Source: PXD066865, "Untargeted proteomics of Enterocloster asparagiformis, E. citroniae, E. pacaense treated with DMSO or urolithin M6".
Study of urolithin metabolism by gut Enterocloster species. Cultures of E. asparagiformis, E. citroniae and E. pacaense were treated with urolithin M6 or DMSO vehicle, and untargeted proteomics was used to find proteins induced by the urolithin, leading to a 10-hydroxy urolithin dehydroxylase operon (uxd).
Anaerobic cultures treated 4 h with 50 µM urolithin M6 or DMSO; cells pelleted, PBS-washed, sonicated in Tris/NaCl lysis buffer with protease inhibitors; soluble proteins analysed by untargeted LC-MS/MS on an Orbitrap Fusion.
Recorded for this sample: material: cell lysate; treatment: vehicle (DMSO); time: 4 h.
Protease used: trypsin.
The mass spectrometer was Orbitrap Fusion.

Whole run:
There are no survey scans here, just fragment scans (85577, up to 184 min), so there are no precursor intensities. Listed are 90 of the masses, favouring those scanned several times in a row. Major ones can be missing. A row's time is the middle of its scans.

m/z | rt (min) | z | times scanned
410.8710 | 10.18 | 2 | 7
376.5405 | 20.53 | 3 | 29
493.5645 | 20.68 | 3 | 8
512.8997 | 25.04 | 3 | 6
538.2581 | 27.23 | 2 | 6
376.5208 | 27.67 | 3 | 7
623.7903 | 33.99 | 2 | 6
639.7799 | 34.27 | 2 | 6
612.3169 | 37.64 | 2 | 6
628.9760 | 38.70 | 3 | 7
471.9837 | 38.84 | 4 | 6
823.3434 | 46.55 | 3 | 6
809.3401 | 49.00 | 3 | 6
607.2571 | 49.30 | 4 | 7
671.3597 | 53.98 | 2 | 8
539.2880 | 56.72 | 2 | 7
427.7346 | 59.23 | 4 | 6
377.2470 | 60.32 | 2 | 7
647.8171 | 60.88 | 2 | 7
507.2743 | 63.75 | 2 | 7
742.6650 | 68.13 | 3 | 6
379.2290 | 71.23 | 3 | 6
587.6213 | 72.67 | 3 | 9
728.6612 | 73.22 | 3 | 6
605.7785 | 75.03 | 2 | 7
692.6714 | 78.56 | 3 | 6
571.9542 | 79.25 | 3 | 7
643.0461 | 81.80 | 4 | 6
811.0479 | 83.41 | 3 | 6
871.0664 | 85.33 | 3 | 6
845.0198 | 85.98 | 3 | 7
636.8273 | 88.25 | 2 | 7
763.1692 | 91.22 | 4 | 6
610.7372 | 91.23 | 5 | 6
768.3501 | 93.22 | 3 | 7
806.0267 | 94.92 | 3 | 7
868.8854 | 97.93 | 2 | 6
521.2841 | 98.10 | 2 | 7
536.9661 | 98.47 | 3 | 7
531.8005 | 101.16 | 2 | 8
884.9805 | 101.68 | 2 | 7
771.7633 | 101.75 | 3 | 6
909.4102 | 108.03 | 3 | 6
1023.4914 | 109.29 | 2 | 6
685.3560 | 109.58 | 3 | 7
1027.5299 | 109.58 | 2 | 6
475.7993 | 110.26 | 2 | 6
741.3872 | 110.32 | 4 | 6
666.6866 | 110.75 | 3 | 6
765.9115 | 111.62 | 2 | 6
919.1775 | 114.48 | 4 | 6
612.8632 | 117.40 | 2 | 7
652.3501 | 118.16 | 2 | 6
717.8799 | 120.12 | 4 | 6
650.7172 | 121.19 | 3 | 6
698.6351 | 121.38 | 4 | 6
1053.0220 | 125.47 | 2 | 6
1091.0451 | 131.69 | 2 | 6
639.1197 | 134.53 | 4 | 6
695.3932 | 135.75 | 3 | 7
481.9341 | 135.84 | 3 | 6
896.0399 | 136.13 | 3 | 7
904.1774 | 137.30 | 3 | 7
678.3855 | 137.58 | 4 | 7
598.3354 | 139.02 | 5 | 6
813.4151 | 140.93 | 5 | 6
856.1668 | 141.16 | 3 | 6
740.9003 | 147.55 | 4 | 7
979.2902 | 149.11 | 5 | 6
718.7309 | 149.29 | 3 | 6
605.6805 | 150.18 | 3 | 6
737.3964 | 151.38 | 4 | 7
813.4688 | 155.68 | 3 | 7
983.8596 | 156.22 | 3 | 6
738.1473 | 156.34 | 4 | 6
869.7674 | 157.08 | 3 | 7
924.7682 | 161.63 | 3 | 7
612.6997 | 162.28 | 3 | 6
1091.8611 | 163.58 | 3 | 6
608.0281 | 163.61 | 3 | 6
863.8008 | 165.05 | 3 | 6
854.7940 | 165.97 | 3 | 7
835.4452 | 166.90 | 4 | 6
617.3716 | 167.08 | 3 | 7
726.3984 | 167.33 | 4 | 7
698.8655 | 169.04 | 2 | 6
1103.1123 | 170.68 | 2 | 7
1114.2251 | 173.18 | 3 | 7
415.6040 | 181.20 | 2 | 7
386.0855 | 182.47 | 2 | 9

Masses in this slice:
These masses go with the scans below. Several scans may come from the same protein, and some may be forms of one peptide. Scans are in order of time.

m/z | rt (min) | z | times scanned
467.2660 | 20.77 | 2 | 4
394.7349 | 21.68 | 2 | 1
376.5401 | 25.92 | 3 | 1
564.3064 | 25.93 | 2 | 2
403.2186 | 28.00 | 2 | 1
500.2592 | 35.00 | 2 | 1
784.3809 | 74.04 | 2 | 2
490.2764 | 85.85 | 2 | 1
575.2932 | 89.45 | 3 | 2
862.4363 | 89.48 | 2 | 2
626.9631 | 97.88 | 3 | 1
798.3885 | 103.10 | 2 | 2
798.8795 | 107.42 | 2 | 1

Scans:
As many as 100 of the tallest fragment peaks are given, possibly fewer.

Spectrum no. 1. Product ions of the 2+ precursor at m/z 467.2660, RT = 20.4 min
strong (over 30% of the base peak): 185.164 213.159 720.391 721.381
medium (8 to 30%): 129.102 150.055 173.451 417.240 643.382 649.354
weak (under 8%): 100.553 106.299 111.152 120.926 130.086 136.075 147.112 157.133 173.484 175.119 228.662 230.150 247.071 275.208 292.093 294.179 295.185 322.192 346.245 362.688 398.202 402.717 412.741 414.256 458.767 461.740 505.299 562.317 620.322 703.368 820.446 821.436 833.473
Matches:
  IVTDETKK: near certain
From: Ketol-acid reductoisomerase (NADP(+)) (ilvC, A0A3E2VDQ2, Enterocloster citroniae)
Fragment ions: 147.112 y1, 275.208 y2, 505.299 y4, 620.322 y5, 721.381 y6, 820.446 y7, 213.159 b2, 129.102 y1-H2O, 130.086 y1-NH3, 703.368 y6-H2O, 185.164 a2, 230.150 int. TK

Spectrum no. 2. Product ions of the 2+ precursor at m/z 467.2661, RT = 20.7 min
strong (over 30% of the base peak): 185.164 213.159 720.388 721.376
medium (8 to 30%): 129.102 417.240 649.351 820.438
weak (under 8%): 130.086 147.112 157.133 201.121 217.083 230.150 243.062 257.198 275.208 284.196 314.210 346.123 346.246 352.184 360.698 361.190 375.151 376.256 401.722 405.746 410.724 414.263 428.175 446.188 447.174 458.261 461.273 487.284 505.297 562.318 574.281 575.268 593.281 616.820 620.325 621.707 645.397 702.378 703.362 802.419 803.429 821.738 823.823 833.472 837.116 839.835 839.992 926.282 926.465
Same precursor as scan 1 and at about the same time. Recurring here: scan 1's b2, y1, y2, y4, y5, y6 and y7.
Matches:
  IVTDETKK: near certain
From: Ketol-acid reductoisomerase (NADP(+)) (ilvC, A0A3E2VDQ2, Enterocloster citroniae)
Fragment ions: 147.112 y1, 275.208 y2, 376.256 y3, 505.297 y4, 620.325 y5, 721.376 y6, 361.190 y6²⁺, 820.438 y7, 410.724 y7²⁺, 213.159 b2, 314.210 b3, 129.102 y1-H2O, 130.086 y1-NH3, 257.198 y2-H2O, 487.284 y4-H2O, 703.362 y6-H2O, 352.184 y6-H2O²⁺, 802.419 y7-H2O, 401.722 y7-H2O²⁺, 185.164 a2, 458.261 precursor-H2O²⁺, 201.121 int. VT, 217.083 int. TD, 230.150 int. TK, 346.123 int. TDE, 447.174 int. TDET

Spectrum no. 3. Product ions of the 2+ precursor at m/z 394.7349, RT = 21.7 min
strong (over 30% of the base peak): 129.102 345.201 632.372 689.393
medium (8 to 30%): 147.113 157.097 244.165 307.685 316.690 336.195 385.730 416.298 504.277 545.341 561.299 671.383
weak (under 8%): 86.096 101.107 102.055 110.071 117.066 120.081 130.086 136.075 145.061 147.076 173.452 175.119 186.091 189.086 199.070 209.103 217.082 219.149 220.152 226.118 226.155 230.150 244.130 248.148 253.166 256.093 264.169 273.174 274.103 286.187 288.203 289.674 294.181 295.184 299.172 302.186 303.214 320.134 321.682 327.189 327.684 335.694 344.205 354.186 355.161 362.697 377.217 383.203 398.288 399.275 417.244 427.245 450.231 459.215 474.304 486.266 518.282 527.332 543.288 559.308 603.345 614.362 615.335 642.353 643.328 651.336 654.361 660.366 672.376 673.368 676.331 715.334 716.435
Matches:
  VGSELRK: near certain
From: Ketol-acid reductoisomerase (NADP(+)) (ilvC, A0A3E2VDQ2, Enterocloster citroniae)
Fragment ions: 147.113 y1, 303.214 y2, 416.298 y3, 545.341 y4, 273.174 y4²⁺, 632.372 y5, 316.690 y5²⁺, 689.393 y6, 345.201 y6²⁺, 157.097 b2, 244.130 b3, 642.353 b6, 321.682 b6²⁺, 130.086 y1-NH3, 286.187 y2-NH3, 398.288 y3-H2O, 399.275 y3-NH3, 527.332 y4-H2O, 264.169 y4-H2O²⁺, 614.362 y5-H2O, 307.685 y5-H2O²⁺, 671.383 y6-H2O, 336.195 y6-H2O²⁺, 226.118 b3-H2O, 355.161 b4-H2O, 129.102 a2, 385.730 precursor-H2O²⁺, 117.066 int. GS-CO, 145.061 int. GS, 189.086 int. SE-CO, 199.070 int. SE-H2O, 217.082 int. SE, 256.093 int. GSE-H2O, 274.103 int. GSE, 486.266 int. SELR, 86.096 imm. L/I, 101.107 imm. K, 102.055 imm. E

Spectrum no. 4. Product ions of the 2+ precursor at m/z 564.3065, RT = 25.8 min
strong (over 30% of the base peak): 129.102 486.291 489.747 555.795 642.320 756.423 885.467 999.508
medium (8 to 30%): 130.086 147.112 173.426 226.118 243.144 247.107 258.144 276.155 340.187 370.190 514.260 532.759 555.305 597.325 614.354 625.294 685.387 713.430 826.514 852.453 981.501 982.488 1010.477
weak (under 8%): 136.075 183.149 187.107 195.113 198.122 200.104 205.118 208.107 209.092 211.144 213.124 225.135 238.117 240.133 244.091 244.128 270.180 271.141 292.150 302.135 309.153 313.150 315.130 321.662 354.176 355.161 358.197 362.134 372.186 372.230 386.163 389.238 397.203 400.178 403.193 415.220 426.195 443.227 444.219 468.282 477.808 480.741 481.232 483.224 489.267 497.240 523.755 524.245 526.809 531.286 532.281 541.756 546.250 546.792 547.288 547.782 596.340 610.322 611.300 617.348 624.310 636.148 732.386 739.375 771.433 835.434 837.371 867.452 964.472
Matches:
  KNEAAQPLEK: near certain
From: Ketol-acid reductoisomerase (NADP(+)) (ilvC, A0A3E2VDQ2, Enterocloster citroniae)
Fragment ions: 147.112 y1, 276.155 y2, 389.238 y3, 486.291 y4, 614.354 y5, 685.387 y6, 756.423 y7, 885.467 y8, 999.508 y9, 243.144 b2, 372.186 b3, 443.227 b4, 514.260 b5, 642.320 b6, 321.662 b6²⁺, 739.375 b7, 370.190 b7²⁺, 852.453 b8, 981.501 b9, 129.102 y1-H2O, 130.086 y1-NH3, 258.144 y2-H2O, 468.282 y4-H2O, 596.340 y5-H2O, 597.325 y5-NH3, 867.452 y8-H2O, 982.488 y9-NH3, 225.135 b2-H2O, 226.118 b2-NH3, 354.176 b3-H2O, 355.161 b3-NH3, 426.195 b4-NH3, 497.240 b5-NH3, 624.310 b6-H2O, 625.294 b6-NH3, 313.150 b6-NH3²⁺, 835.434 b8-NH3, 964.472 b9-NH3, 555.305 precursor-H2O²⁺, 555.795 precursor-NH3²⁺, 183.149 int. PL-CO, 200.104 int. AQ, 211.144 int. PL, 244.091 int. NE, 271.141 int. AAQ, 315.130 int. NEA, 340.187 int. PLE, 386.163 int. NEAA

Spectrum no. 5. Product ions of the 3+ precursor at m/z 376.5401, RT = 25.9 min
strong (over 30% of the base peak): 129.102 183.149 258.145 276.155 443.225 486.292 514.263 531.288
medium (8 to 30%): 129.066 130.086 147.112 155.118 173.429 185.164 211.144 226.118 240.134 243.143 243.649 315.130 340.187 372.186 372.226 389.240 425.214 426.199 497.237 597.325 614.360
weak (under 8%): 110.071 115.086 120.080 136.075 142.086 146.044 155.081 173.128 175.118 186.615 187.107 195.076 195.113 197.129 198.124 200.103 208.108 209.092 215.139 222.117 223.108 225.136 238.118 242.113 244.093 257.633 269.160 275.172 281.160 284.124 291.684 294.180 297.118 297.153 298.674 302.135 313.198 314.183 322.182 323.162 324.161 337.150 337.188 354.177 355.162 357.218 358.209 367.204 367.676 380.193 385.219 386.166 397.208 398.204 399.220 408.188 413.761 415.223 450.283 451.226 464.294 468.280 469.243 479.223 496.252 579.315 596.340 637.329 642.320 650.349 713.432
Same neutral mass as scan 4, in a different charge state and at about the same time. Recurring here: scan 4's b3, b4, b5, b6, y1, y2, y3 and y4.
Matches:
  KNEAAQPLEK: near certain
From: Ketol-acid reductoisomerase (NADP(+)) (ilvC, A0A3E2VDQ2, Enterocloster citroniae)
Fragment ions: 147.112 y1, 276.155 y2, 389.240 y3, 486.292 y4, 243.649 y4²⁺, 243.143 b2, 372.186 b3, 443.225 b4, 222.117 b4²⁺, 514.263 b5, 257.633 b5²⁺, 642.320 b6, 129.102 y1-H2O, 130.086 y1-NH3, 258.145 y2-H2O, 468.280 y4-H2O, 596.340 y5-H2O, 597.325 y5-NH3, 298.674 y5-H2O²⁺, 225.136 b2-H2O, 226.118 b2-NH3, 354.177 b3-H2O, 355.162 b3-NH3, 425.214 b4-H2O, 426.199 b4-NH3, 496.252 b5-H2O, 497.237 b5-NH3, 183.149 int. PL-CO, 200.103 int. AQ, 211.144 int. PL, 244.093 int. NE, 297.118 int. NEA-H2O, 297.153 int. AQP, 315.130 int. NEA, 340.187 int. PLE, 386.166 int. NEAA

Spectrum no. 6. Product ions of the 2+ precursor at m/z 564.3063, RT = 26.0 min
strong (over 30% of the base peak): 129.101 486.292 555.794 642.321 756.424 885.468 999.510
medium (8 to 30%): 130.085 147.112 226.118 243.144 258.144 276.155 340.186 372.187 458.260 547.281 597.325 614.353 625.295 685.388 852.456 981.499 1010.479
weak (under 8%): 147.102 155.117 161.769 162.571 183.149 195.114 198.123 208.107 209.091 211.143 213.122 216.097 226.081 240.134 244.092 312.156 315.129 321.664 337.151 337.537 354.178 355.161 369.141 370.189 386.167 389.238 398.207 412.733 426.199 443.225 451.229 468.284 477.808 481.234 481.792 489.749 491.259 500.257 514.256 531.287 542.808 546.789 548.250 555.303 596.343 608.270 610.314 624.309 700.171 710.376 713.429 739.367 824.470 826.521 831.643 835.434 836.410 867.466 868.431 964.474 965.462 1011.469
Same precursor as scan 4 and at about the same time. Recurring here: scan 4's y2, y3, y4, y5, y6, y7, y8 and y9.
Matches:
  KNEAAQPLEK: near certain
From: Ketol-acid reductoisomerase (NADP(+)) (ilvC, A0A3E2VDQ2, Enterocloster citroniae)
Fragment ions: 147.112 y1, 276.155 y2, 389.238 y3, 486.292 y4, 614.353 y5, 685.388 y6, 756.424 y7, 885.468 y8, 999.510 y9, 500.257 y9²⁺, 243.144 b2, 372.187 b3, 443.225 b4, 514.256 b5, 642.321 b6, 321.664 b6²⁺, 739.367 b7, 370.189 b7²⁺, 852.456 b8, 981.499 b9, 491.259 b9²⁺, 129.101 y1-H2O, 130.085 y1-NH3, 258.144 y2-H2O, 468.284 y4-H2O, 596.343 y5-H2O, 597.325 y5-NH3, 867.466 y8-H2O, 868.431 y8-NH3, 226.118 b2-NH3, 354.178 b3-H2O, 355.161 b3-NH3, 426.199 b4-NH3, 624.309 b6-H2O, 625.295 b6-NH3, 835.434 b8-NH3, 964.474 b9-NH3, 555.303 precursor-H2O²⁺, 555.794 precursor-NH3²⁺, 183.149 int. PL-CO, 211.143 int. PL, 216.097 int. NE-CO, 226.081 int. NE-H2O, 244.092 int. NE, 315.129 int. NEA, 340.186 int. PLE, 386.167 int. NEAA

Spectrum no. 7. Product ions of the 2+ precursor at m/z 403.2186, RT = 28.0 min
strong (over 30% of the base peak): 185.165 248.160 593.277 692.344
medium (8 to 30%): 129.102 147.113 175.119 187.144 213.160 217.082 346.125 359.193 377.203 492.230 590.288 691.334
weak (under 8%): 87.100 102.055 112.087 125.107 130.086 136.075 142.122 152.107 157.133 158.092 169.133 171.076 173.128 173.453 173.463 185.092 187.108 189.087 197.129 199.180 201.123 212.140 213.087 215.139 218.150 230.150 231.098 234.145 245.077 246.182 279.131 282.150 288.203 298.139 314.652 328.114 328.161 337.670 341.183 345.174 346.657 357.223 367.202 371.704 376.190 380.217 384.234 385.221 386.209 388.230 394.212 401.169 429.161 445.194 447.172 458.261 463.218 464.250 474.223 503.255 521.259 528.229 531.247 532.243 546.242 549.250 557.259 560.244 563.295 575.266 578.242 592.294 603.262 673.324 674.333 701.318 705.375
Relative to scan 1, this peptide measures about 128.09 Da lighter. Shared peaks include that scan's b2 and y1. Shifted by that mass: scan 1's y4 to 377.203 (y3 here), y5 to 492.230 (y4 here), y6 to 593.277 (y5 here), y7 to 692.344 (y6 here).
Matches:
  IVTDETK: near certain
From: Ketol-acid reductoisomerase (NADP(+)) (ilvC, A0A3E2VDQ2, Enterocloster citroniae)
Fragment ions: 147.113 y1, 248.160 y2, 377.203 y3, 492.230 y4, 593.277 y5, 692.344 y6, 213.160 b2, 129.102 y1-H2O, 130.086 y1-NH3, 230.150 y2-H2O, 359.193 y3-H2O, 474.223 y4-H2O, 575.266 y5-H2O, 674.333 y6-H2O, 337.670 y6-H2O²⁺, 185.165 a2, 394.212 precursor-H2O²⁺, 173.128 int. VT-CO, 189.087 int. TD-CO, 201.123 int. VT, 213.087 int. ET-H2O, 217.082 int. TD, 231.098 int. ET, 245.077 int. DE, 328.114 int. TDE-H2O, 346.125 int. TDE, 445.194 int. VTDE, 447.172 int. TDET, 102.055 imm. E

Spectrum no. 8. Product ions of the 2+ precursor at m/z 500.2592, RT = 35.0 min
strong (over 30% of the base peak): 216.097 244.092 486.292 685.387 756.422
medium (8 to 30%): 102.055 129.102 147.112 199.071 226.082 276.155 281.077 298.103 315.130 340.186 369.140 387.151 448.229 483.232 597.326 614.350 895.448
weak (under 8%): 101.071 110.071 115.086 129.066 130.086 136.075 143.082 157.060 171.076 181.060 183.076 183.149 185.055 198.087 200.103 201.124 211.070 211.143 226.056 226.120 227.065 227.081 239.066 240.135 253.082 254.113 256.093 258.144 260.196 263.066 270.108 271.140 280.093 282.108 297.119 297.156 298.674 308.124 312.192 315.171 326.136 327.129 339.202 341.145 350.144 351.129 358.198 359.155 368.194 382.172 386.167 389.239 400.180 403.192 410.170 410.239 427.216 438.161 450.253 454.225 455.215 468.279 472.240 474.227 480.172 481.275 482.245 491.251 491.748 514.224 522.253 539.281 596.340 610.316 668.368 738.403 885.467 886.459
Against scan 6, this peptide measures about 128.09 Da lighter. Shared peaks include scan 6's y1, y2, y3, y4, y5, y6, y7 and y8. Shifted by that mass: scan 6's b3 to 244.092 (b2 here), b4 to 315.130 (b3 here), b5 to 386.167 (b4 here), b6 to 514.224 (b5 here).
Matches:
  NEAAQPLEK: near certain
From: Ketol-acid reductoisomerase (NADP(+)) (ilvC, A0A3E2VDQ2, Enterocloster citroniae)
Fragment ions: 147.112 y1, 276.155 y2, 389.239 y3, 486.292 y4, 614.350 y5, 685.387 y6, 756.422 y7, 885.467 y8, 244.092 b2, 315.130 b3, 386.167 b4, 514.224 b5, 129.102 y1-H2O, 130.086 y1-NH3, 258.144 y2-H2O, 468.279 y4-H2O, 596.340 y5-H2O, 597.326 y5-NH3, 298.674 y5-H2O²⁺, 226.082 b2-H2O, 227.065 b2-NH3, 297.119 b3-H2O, 298.103 b3-NH3, 369.140 b4-NH3, 216.097 a2, 491.251 precursor-H2O²⁺, 491.748 precursor-NH3²⁺, 115.086 int. AA-CO, 143.082 int. AA, 183.149 int. PL-CO, 200.103 int. AQ, 211.143 int. PL, 226.120 int. QP, 271.140 int. AAQ, 297.156 int. AQP, 339.202 int. QPL, 340.186 int. PLE, 368.194 int. AAQP, 400.180 int. EAAQ, 410.239 int. AQPL, 101.071 imm. Q, 102.055 imm. E

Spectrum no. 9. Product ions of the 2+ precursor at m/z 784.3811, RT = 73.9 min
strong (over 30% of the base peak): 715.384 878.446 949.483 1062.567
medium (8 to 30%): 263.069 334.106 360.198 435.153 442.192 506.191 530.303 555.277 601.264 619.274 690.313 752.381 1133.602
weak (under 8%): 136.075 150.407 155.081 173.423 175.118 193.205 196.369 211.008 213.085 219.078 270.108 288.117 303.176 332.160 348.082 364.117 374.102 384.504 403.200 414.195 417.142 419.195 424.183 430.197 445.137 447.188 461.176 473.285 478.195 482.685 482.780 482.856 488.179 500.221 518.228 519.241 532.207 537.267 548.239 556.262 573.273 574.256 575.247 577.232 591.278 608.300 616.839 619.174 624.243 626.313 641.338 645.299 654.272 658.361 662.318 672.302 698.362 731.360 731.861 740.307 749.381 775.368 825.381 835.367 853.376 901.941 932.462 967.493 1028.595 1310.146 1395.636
Matches:
  ATDM[Oxidation]ALAYGQGIGGAR: near certain
From: Ketol-acid reductoisomerase (NADP(+)) (ilvC, A0A3E2VDQ2, Enterocloster citroniae)
Fragment ions: 175.118 y1, 303.176 y3, 360.198 y4, 473.285 y5, 530.303 y6, 658.361 y7, 715.384 y8, 878.446 y9, 949.483 y10, 1062.567 y11, 1133.602 y12, 288.117 b3, 435.153 b4, 506.191 b5, 619.274 b6, 690.313 b7, 853.376 b8, 641.338 y7-NH3, 698.362 y8-NH3, 932.462 y10-NH3, 155.081 b2-H2O, 270.108 b3-H2O, 417.142 b4-H2O, 442.192 b5-CH4SO, 488.179 b5-H2O, 555.277 b6-CH4SO, 601.264 b6-H2O, 626.313 b7-CH4SO, 672.302 b7-H2O, 835.367 b8-H2O, 478.195 a5, 591.278 a6, 662.318 a7, 825.381 a8, 752.381 precursor-CH4SO²⁺, 775.368 precursor-H2O²⁺, 219.078 int. M[Oxidation]A, 263.069 int. DM[Oxidation], 334.106 int. DM[Oxidation]A, 364.117 int. TDM[Oxidation], 403.200 int. M[Oxidation]ALA, 447.188 int. DM[Oxidation]AL, 136.075 imm. Y

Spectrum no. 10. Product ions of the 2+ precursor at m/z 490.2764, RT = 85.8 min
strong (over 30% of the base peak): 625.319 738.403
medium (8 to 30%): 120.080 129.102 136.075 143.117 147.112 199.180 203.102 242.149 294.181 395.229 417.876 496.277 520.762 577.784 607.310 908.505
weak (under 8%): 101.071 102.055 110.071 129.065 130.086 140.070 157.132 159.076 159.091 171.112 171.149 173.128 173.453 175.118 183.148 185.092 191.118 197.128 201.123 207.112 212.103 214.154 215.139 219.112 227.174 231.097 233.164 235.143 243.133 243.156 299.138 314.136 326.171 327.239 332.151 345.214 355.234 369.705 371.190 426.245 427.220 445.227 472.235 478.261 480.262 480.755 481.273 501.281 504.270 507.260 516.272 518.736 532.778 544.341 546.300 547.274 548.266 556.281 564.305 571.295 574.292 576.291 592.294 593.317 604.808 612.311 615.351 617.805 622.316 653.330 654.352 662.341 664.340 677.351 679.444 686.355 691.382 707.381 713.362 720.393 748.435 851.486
Matches:
  AGILETTFK: near certain
From: Ketol-acid reductoisomerase (NADP(+)) (ilvC, A0A3E2VDQ2, Enterocloster citroniae)
Fragment ions: 147.112 y1, 294.181 y2, 395.229 y3, 496.277 y4, 625.319 y5, 738.403 y6, 369.705 y6²⁺, 851.486 y7, 426.245 y7²⁺, 908.505 y8, 129.065 b2, 242.149 b3, 355.234 b4, 129.102 y1-H2O, 130.086 y1-NH3, 478.261 y4-H2O, 607.310 y5-H2O, 720.393 y6-H2O, 101.071 a2, 214.154 a3, 327.239 a4, 481.273 precursor-H2O²⁺, 143.117 int. GI-CO, 171.112 int. GI, 185.092 int. TT-H2O, 199.180 int. IL-CO, 203.102 int. TT, 215.139 int. LE-CO, 227.174 int. IL, 231.097 int. ET, 243.133 int. LE, 445.227 int. LETT, 102.055 imm. E, 120.080 imm. F

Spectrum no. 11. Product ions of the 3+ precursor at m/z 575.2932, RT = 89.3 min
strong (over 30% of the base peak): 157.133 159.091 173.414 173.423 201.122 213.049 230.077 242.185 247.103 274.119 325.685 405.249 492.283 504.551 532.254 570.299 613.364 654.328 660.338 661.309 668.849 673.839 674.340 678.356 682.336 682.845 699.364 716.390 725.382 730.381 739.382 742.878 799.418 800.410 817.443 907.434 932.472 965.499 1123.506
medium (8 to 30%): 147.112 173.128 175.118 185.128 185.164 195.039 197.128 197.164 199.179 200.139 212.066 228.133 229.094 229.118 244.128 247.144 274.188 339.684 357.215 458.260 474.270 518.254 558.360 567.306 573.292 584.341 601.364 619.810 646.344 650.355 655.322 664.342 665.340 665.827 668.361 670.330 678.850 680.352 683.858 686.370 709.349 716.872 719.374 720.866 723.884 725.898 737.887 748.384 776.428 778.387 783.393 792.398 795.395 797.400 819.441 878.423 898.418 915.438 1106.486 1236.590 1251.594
Matches:
  KLYSWNDTDKLINN: near certain
From: Ketol-acid reductoisomerase (NADP(+)) (ilvC, A0A3E2VDQ2, Enterocloster citroniae)
Fragment ions: 247.103 y2, 601.364 y5, 716.390 y6, 817.443 y7, 932.472 y8, 242.185 b2, 405.249 b3, 492.283 b4, 678.356 b5, 339.684 b5²⁺, 792.398 b6, 907.434 b7, 1123.506 b9, 1251.594 b10, 682.845 b11²⁺, 739.382 b12²⁺, 229.094 y2-H2O, 230.077 y2-NH3, 584.341 y5-NH3, 699.364 y6-NH3, 799.418 y7-H2O, 800.410 y7-NH3, 915.438 y8-NH3, 474.270 b4-H2O, 660.338 b5-H2O, 1106.486 b9-NH3, 673.839 b11-H2O²⁺, 674.340 b11-NH3²⁺, 730.381 b12-H2O²⁺, 200.139 int. IN-CO, 228.133 int. IN, 244.128 int. DK, 274.119 int. SW, 357.215 int. DKL, 458.260 int. TDKL, 159.091 imm. W

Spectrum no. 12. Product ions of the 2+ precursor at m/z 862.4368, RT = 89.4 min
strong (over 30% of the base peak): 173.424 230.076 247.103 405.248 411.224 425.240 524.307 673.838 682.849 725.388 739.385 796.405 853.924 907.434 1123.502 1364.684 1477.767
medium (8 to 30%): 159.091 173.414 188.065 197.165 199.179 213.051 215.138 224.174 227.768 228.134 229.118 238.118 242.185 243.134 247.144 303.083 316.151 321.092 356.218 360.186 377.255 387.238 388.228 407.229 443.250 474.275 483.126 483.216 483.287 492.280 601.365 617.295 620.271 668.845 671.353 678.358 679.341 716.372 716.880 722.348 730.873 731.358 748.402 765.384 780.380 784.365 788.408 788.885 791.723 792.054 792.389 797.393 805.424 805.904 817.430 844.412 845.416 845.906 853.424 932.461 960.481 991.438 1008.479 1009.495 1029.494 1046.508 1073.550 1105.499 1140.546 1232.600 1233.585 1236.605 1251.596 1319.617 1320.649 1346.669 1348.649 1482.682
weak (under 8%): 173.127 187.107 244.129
Same neutral mass as scan 11, in a different charge state and at about the same time. Shared peaks include scan 11's b9, b10, b11²⁺, b12²⁺, y2, y5, y7 and y8.
Matches:
  KLYSWNDTDKLINN: near certain
From: Ketol-acid reductoisomerase (NADP(+)) (ilvC, A0A3E2VDQ2, Enterocloster citroniae)
Fragment ions: 247.103 y2, 360.186 y3, 601.365 y5, 817.430 y7, 932.461 y8, 1046.508 y9, 1232.600 y10, 1319.617 y11, 1482.682 y12, 242.185 b2, 405.248 b3, 492.280 b4, 678.358 b5, 907.434 b7, 1008.479 b8, 1123.502 b9, 1251.596 b10, 1364.684 b11, 682.849 b11²⁺, 1477.767 b12, 739.385 b12²⁺, 796.405 b13²⁺, 230.076 y2-NH3, 1029.494 y9-NH3, 224.174 b2-H2O, 387.238 b3-H2O, 474.275 b4-H2O, 991.438 b8-NH3, 1105.499 b9-H2O, 1233.585 b10-H2O, 617.295 b10-H2O²⁺, 1346.669 b11-H2O, 673.838 b11-H2O²⁺, 730.873 b12-NH3²⁺, 377.255 a3, 853.424 precursor-H2O²⁺, 853.924 precursor-NH3²⁺, 228.134 int. IN, 244.129 int. DK, 159.091 imm. W

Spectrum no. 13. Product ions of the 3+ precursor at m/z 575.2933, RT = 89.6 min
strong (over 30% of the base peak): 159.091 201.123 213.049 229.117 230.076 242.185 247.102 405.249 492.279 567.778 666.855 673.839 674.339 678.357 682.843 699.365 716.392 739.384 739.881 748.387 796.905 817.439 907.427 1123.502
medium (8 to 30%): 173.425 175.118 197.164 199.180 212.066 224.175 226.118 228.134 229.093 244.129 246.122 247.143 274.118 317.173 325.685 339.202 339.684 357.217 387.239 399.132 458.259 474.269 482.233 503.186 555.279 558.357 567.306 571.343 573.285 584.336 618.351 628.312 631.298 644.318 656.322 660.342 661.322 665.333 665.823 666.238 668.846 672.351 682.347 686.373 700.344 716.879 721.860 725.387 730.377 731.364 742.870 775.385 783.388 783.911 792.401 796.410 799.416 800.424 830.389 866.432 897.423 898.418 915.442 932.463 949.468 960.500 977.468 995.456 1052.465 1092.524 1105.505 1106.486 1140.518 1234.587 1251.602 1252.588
Same precursor as scan 11 and at about the same time. Shared peaks include scan 11's b9, b10, b11²⁺, b12²⁺, y2, y6, y7 and y8.
Matches:
  KLYSWNDTDKLINN: near certain
From: Ketol-acid reductoisomerase (NADP(+)) (ilvC, A0A3E2VDQ2, Enterocloster citroniae)
Fragment ions: 247.102 y2, 716.392 y6, 817.439 y7, 932.463 y8, 242.185 b2, 405.249 b3, 492.279 b4, 678.357 b5, 339.684 b5²⁺, 792.401 b6, 907.427 b7, 1123.502 b9, 1251.602 b10, 682.843 b11²⁺, 739.384 b12²⁺, 796.410 b13²⁺, 229.093 y2-H2O, 230.076 y2-NH3, 584.336 y5-NH3, 699.365 y6-NH3, 915.442 y8-NH3, 224.175 b2-H2O, 387.239 b3-H2O, 474.269 b4-H2O, 660.342 b5-H2O, 673.839 b11-H2O²⁺, 730.377 b12-H2O²⁺, 228.134 int. IN, 244.129 int. DK, 246.122 int. SW-CO, 274.118 int. SW, 458.259 int. TDKL, 503.186 int. SWND, 159.091 imm. W, 674.339 b11-H2O²⁺ isotope, 739.881 b12²⁺ isotope

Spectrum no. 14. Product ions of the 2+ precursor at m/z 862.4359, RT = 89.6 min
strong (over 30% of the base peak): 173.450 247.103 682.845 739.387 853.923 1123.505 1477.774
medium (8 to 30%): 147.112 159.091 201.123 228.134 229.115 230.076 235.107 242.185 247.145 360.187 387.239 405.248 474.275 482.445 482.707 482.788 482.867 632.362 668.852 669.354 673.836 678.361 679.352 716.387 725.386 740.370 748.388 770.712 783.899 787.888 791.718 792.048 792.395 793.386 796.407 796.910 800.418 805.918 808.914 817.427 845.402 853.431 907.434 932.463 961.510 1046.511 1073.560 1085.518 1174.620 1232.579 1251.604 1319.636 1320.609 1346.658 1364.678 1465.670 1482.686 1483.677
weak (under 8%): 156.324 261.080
Same neutral mass as scan 11, at another charge and at about the same time. Recurring here: scan 11's b9, b10, b11²⁺, b12²⁺, y2, y6, y7 and y8.
Matches:
  KLYSWNDTDKLINN: near certain
From: Ketol-acid reductoisomerase (NADP(+)) (ilvC, A0A3E2VDQ2, Enterocloster citroniae)
Fragment ions: 247.103 y2, 360.187 y3, 716.387 y6, 817.427 y7, 932.463 y8, 1046.511 y9, 1232.579 y10, 1319.636 y11, 1482.686 y12, 242.185 b2, 405.248 b3, 678.361 b5, 792.395 b6, 907.434 b7, 1123.505 b9, 1251.604 b10, 1364.678 b11, 682.845 b11²⁺, 1477.774 b12, 739.387 b12²⁺, 796.407 b13²⁺, 230.076 y2-NH3, 800.418 y7-NH3, 1465.670 y12-NH3, 387.239 b3-H2O, 474.275 b4-H2O, 1346.658 b11-H2O, 673.836 b11-H2O²⁺, 787.888 b13-NH3²⁺, 853.431 precursor-H2O²⁺, 853.923 precursor-NH3²⁺, 228.134 int. IN, 159.091 imm. W, 796.910 b13²⁺ isotope, 1483.677 y12 isotope

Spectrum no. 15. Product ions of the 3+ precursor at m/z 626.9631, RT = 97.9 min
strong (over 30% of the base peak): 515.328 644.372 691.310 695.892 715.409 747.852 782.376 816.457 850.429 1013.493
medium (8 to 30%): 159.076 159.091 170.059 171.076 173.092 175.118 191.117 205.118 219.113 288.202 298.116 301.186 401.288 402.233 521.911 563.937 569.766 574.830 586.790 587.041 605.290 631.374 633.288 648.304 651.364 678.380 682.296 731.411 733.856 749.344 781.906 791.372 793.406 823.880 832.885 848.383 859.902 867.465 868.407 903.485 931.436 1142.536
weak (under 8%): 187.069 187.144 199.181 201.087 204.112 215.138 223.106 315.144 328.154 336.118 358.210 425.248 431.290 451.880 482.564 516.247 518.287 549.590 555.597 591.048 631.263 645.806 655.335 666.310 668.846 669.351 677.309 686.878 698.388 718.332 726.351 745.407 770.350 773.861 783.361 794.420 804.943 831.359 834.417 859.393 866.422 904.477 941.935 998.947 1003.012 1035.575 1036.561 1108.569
Matches:
  YSISNTAEYGDYITGPK: near certain
From: Ketol-acid reductoisomerase (NADP(+)) (ilvC, A0A3E2VDQ2, Enterocloster citroniae)
Fragment ions: 301.186 y3, 402.233 y4, 678.380 y6, 793.406 y7, 850.429 y8, 1013.493 y9, 1142.536 y10, 666.310 b6, 749.344 y14-H2O²⁺, 648.304 b6-H2O, 848.383 b8-H2O, 223.106 a2, 336.118 int. YGD

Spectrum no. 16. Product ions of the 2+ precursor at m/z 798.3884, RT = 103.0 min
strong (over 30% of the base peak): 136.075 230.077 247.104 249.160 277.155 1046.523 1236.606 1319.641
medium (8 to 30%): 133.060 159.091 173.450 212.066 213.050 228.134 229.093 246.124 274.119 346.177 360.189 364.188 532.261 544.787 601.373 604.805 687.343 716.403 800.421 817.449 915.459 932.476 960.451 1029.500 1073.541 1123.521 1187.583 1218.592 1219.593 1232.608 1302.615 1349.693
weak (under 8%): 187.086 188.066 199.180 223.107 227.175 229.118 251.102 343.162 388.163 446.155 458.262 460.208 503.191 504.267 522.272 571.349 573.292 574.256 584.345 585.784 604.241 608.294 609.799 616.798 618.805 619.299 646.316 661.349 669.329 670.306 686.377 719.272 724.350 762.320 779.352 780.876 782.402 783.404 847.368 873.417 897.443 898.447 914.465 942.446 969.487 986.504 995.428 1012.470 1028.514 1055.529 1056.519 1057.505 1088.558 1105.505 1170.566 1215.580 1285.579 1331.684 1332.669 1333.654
Relative to scan 14, the neutral mass is about 128.09 Da lighter. Recurring here: scan 14's y2, y3, y6, y8, y9 and y11. Shifted by that mass: scan 14's b3 to 277.155 (b2 here), b7 to 779.352 (b6 here), b9 to 995.428 (b8 here), b10 to 1123.521 (b9 here), b11 to 1236.606 (b10 here).
Matches:
  LYSWNDTDKLINN: near certain
From: Ketol-acid reductoisomerase (NADP(+)) (ilvC, A0A3E2VDQ2, Enterocloster citroniae)
Fragment ions: 133.060 y1, 247.104 y2, 360.189 y3, 601.373 y5, 716.403 y6, 817.449 y7, 932.476 y8, 1046.523 y9, 1232.608 y10, 616.798 y10²⁺, 1319.641 y11, 277.155 b2, 364.188 b3, 779.352 b6, 995.428 b8, 1123.521 b9, 1236.606 b10, 618.805 b10²⁺, 1349.693 b11, 229.093 y2-H2O, 230.077 y2-NH3, 343.162 y3-NH3, 584.345 y5-NH3, 800.421 y7-NH3, 914.465 y8-H2O, 915.459 y8-NH3, 1028.514 y9-H2O, 1029.500 y9-NH3, 1215.580 y10-NH3, 608.294 y10-NH3²⁺, 1302.615 y11-NH3, 346.177 b3-H2O, 532.261 b4-H2O, 646.316 b5-H2O, 762.320 b6-NH3, 1105.505 b9-H2O, 1218.592 b10-H2O, 1219.593 b10-NH3, 609.799 b10-H2O²⁺, 1331.684 b11-H2O, 1332.669 b11-NH3, 249.160 a2, 227.175 int. LI, 228.134 int. IN, 246.124 int. SW-CO, 274.119 int. SW, 388.163 int. SWN, 446.155 int. NDTD, 460.208 int. DTDK, 503.191 int. SWND, 136.075 imm. Y, 159.091 imm. W

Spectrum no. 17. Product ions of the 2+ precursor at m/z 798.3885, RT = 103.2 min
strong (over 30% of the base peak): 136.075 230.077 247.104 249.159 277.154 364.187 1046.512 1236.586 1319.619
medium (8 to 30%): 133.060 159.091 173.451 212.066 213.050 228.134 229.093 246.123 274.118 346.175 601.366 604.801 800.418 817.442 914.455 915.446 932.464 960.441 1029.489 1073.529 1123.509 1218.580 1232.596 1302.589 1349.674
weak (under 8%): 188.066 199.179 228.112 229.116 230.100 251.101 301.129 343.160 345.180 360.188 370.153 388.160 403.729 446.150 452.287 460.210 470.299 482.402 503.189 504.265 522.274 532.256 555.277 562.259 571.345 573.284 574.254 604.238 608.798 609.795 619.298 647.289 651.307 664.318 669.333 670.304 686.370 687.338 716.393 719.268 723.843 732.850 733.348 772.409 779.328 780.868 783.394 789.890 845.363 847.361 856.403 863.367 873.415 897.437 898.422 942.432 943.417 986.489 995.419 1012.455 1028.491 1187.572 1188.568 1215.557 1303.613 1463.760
The same precursor as scan 16 and at about the same time. The peaks in common include that scan's y3, y5, y6, y7, y8, y9, y10 and y11.
Matches:
  LYSWNDTDKLINN: near certain
From: Ketol-acid reductoisomerase (NADP(+)) (ilvC, A0A3E2VDQ2, Enterocloster citroniae)
Fragment ions: 133.060 y1, 247.104 y2, 360.188 y3, 601.366 y5, 716.393 y6, 817.442 y7, 932.464 y8, 1046.512 y9, 1232.596 y10, 1319.619 y11, 277.154 b2, 364.187 b3, 664.318 b5, 779.328 b6, 995.419 b8, 1123.509 b9, 562.259 b9²⁺, 1236.586 b10, 1349.674 b11, 229.093 y2-H2O, 230.077 y2-NH3, 343.160 y3-NH3, 800.418 y7-NH3, 914.455 y8-H2O, 915.446 y8-NH3, 1028.491 y9-H2O, 1029.489 y9-NH3, 1215.557 y10-NH3, 1302.589 y11-NH3, 651.307 y11-H2O²⁺, 732.850 y12-H2O²⁺, 346.175 b3-H2O, 532.256 b4-H2O, 647.289 b5-NH3, 863.367 b7-NH3, 1218.580 b10-H2O, 609.795 b10-H2O²⁺, 723.843 b12-NH3²⁺, 249.159 a2, 228.134 int. IN, 246.123 int. SW-CO, 251.101 int. YS, 274.118 int. SW, 301.129 int. WN, 370.153 int. SWN-H2O, 388.160 int. SWN, 446.150 int. NDTD, 470.299 int. DKLI, 503.189 int. SWND, 136.075 imm. Y, 159.091 imm. W, 733.348 y12-H2O²⁺ isotope

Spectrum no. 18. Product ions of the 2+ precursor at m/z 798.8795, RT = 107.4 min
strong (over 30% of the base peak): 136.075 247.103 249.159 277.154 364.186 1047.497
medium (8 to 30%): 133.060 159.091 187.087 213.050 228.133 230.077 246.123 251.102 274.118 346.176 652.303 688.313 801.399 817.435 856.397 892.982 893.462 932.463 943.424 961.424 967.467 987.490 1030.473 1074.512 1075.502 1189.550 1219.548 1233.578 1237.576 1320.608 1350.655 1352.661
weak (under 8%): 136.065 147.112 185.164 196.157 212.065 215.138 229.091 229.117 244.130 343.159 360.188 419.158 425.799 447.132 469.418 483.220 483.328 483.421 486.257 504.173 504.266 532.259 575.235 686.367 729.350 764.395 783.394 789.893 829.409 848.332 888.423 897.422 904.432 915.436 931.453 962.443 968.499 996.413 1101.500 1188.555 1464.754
Against scan 17, this peptide measures about 0.98 Da heavier. Recurring here: scan 17's b2, b3, y1, y2, y3, y7 and y8. Moved by the same mass: that scan's b10 to 1237.576, b11 to 1350.655, y9 to 1047.497, y10 to 1233.578, y11 to 1320.608.
Matches:
  LYSWN[Deamidated]DTDKLINN: near certain
From: Ketol-acid reductoisomerase (NADP(+)) (ilvC, A0A3E2VDQ2, Enterocloster citroniae)
Fragment ions: 133.060 y1, 247.103 y2, 360.188 y3, 817.435 y7, 932.463 y8, 1047.497 y9, 1233.578 y10, 1320.608 y11, 277.154 b2, 364.186 b3, 1237.576 b10, 1350.655 b11, 229.091 y2-H2O, 230.077 y2-NH3, 343.159 y3-NH3, 915.436 y8-NH3, 1030.473 y9-NH3, 652.303 y11-NH3²⁺, 346.176 b3-H2O, 532.259 b4-H2O, 1219.548 b10-H2O, 249.159 a2, 228.133 int. IN, 244.130 int. DK, 246.123 int. SW-CO, 251.102 int. YS, 274.118 int. SW, 447.132 int. N[Deamidated]DTD, 504.173 int. SWN[Deamidated]D, 136.075 imm. Y, 159.091 imm. W

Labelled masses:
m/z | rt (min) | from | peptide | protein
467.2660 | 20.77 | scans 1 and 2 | IVTDETKK | ilvC
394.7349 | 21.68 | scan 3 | VGSELRK | ilvC
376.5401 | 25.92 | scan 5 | KNEAAQPLEK | ilvC
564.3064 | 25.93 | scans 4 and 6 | KNEAAQPLEK | ilvC
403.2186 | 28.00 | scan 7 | IVTDETK | ilvC
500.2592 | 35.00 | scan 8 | NEAAQPLEK | ilvC
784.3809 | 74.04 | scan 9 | ATDM[Oxidation]ALAYGQGIGGAR | ilvC
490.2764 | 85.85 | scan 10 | AGILETTFK | ilvC
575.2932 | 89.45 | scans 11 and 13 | KLYSWNDTDKLINN | ilvC
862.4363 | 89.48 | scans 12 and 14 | KLYSWNDTDKLINN | ilvC
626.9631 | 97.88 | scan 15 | YSISNTAEYGDYITGPK | ilvC
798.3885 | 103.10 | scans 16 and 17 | LYSWNDTDKLINN | ilvC
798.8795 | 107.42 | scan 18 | LYSWN[Deamidated]DTDKLINN | ilvC

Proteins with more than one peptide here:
- Scans 1, 2, 3, 4, 5, 6, 7, 8, 9, 10, 11, 12, 13, 14, 15, 16, 17 and 18: 10 peptides of Ketol-acid reductoisomerase (NADP(+)) (ilvC, A0A3E2VDQ2, Enterocloster citroniae). These scans cover residues 161-185, 249-273 and 307-336 of its 336 residues.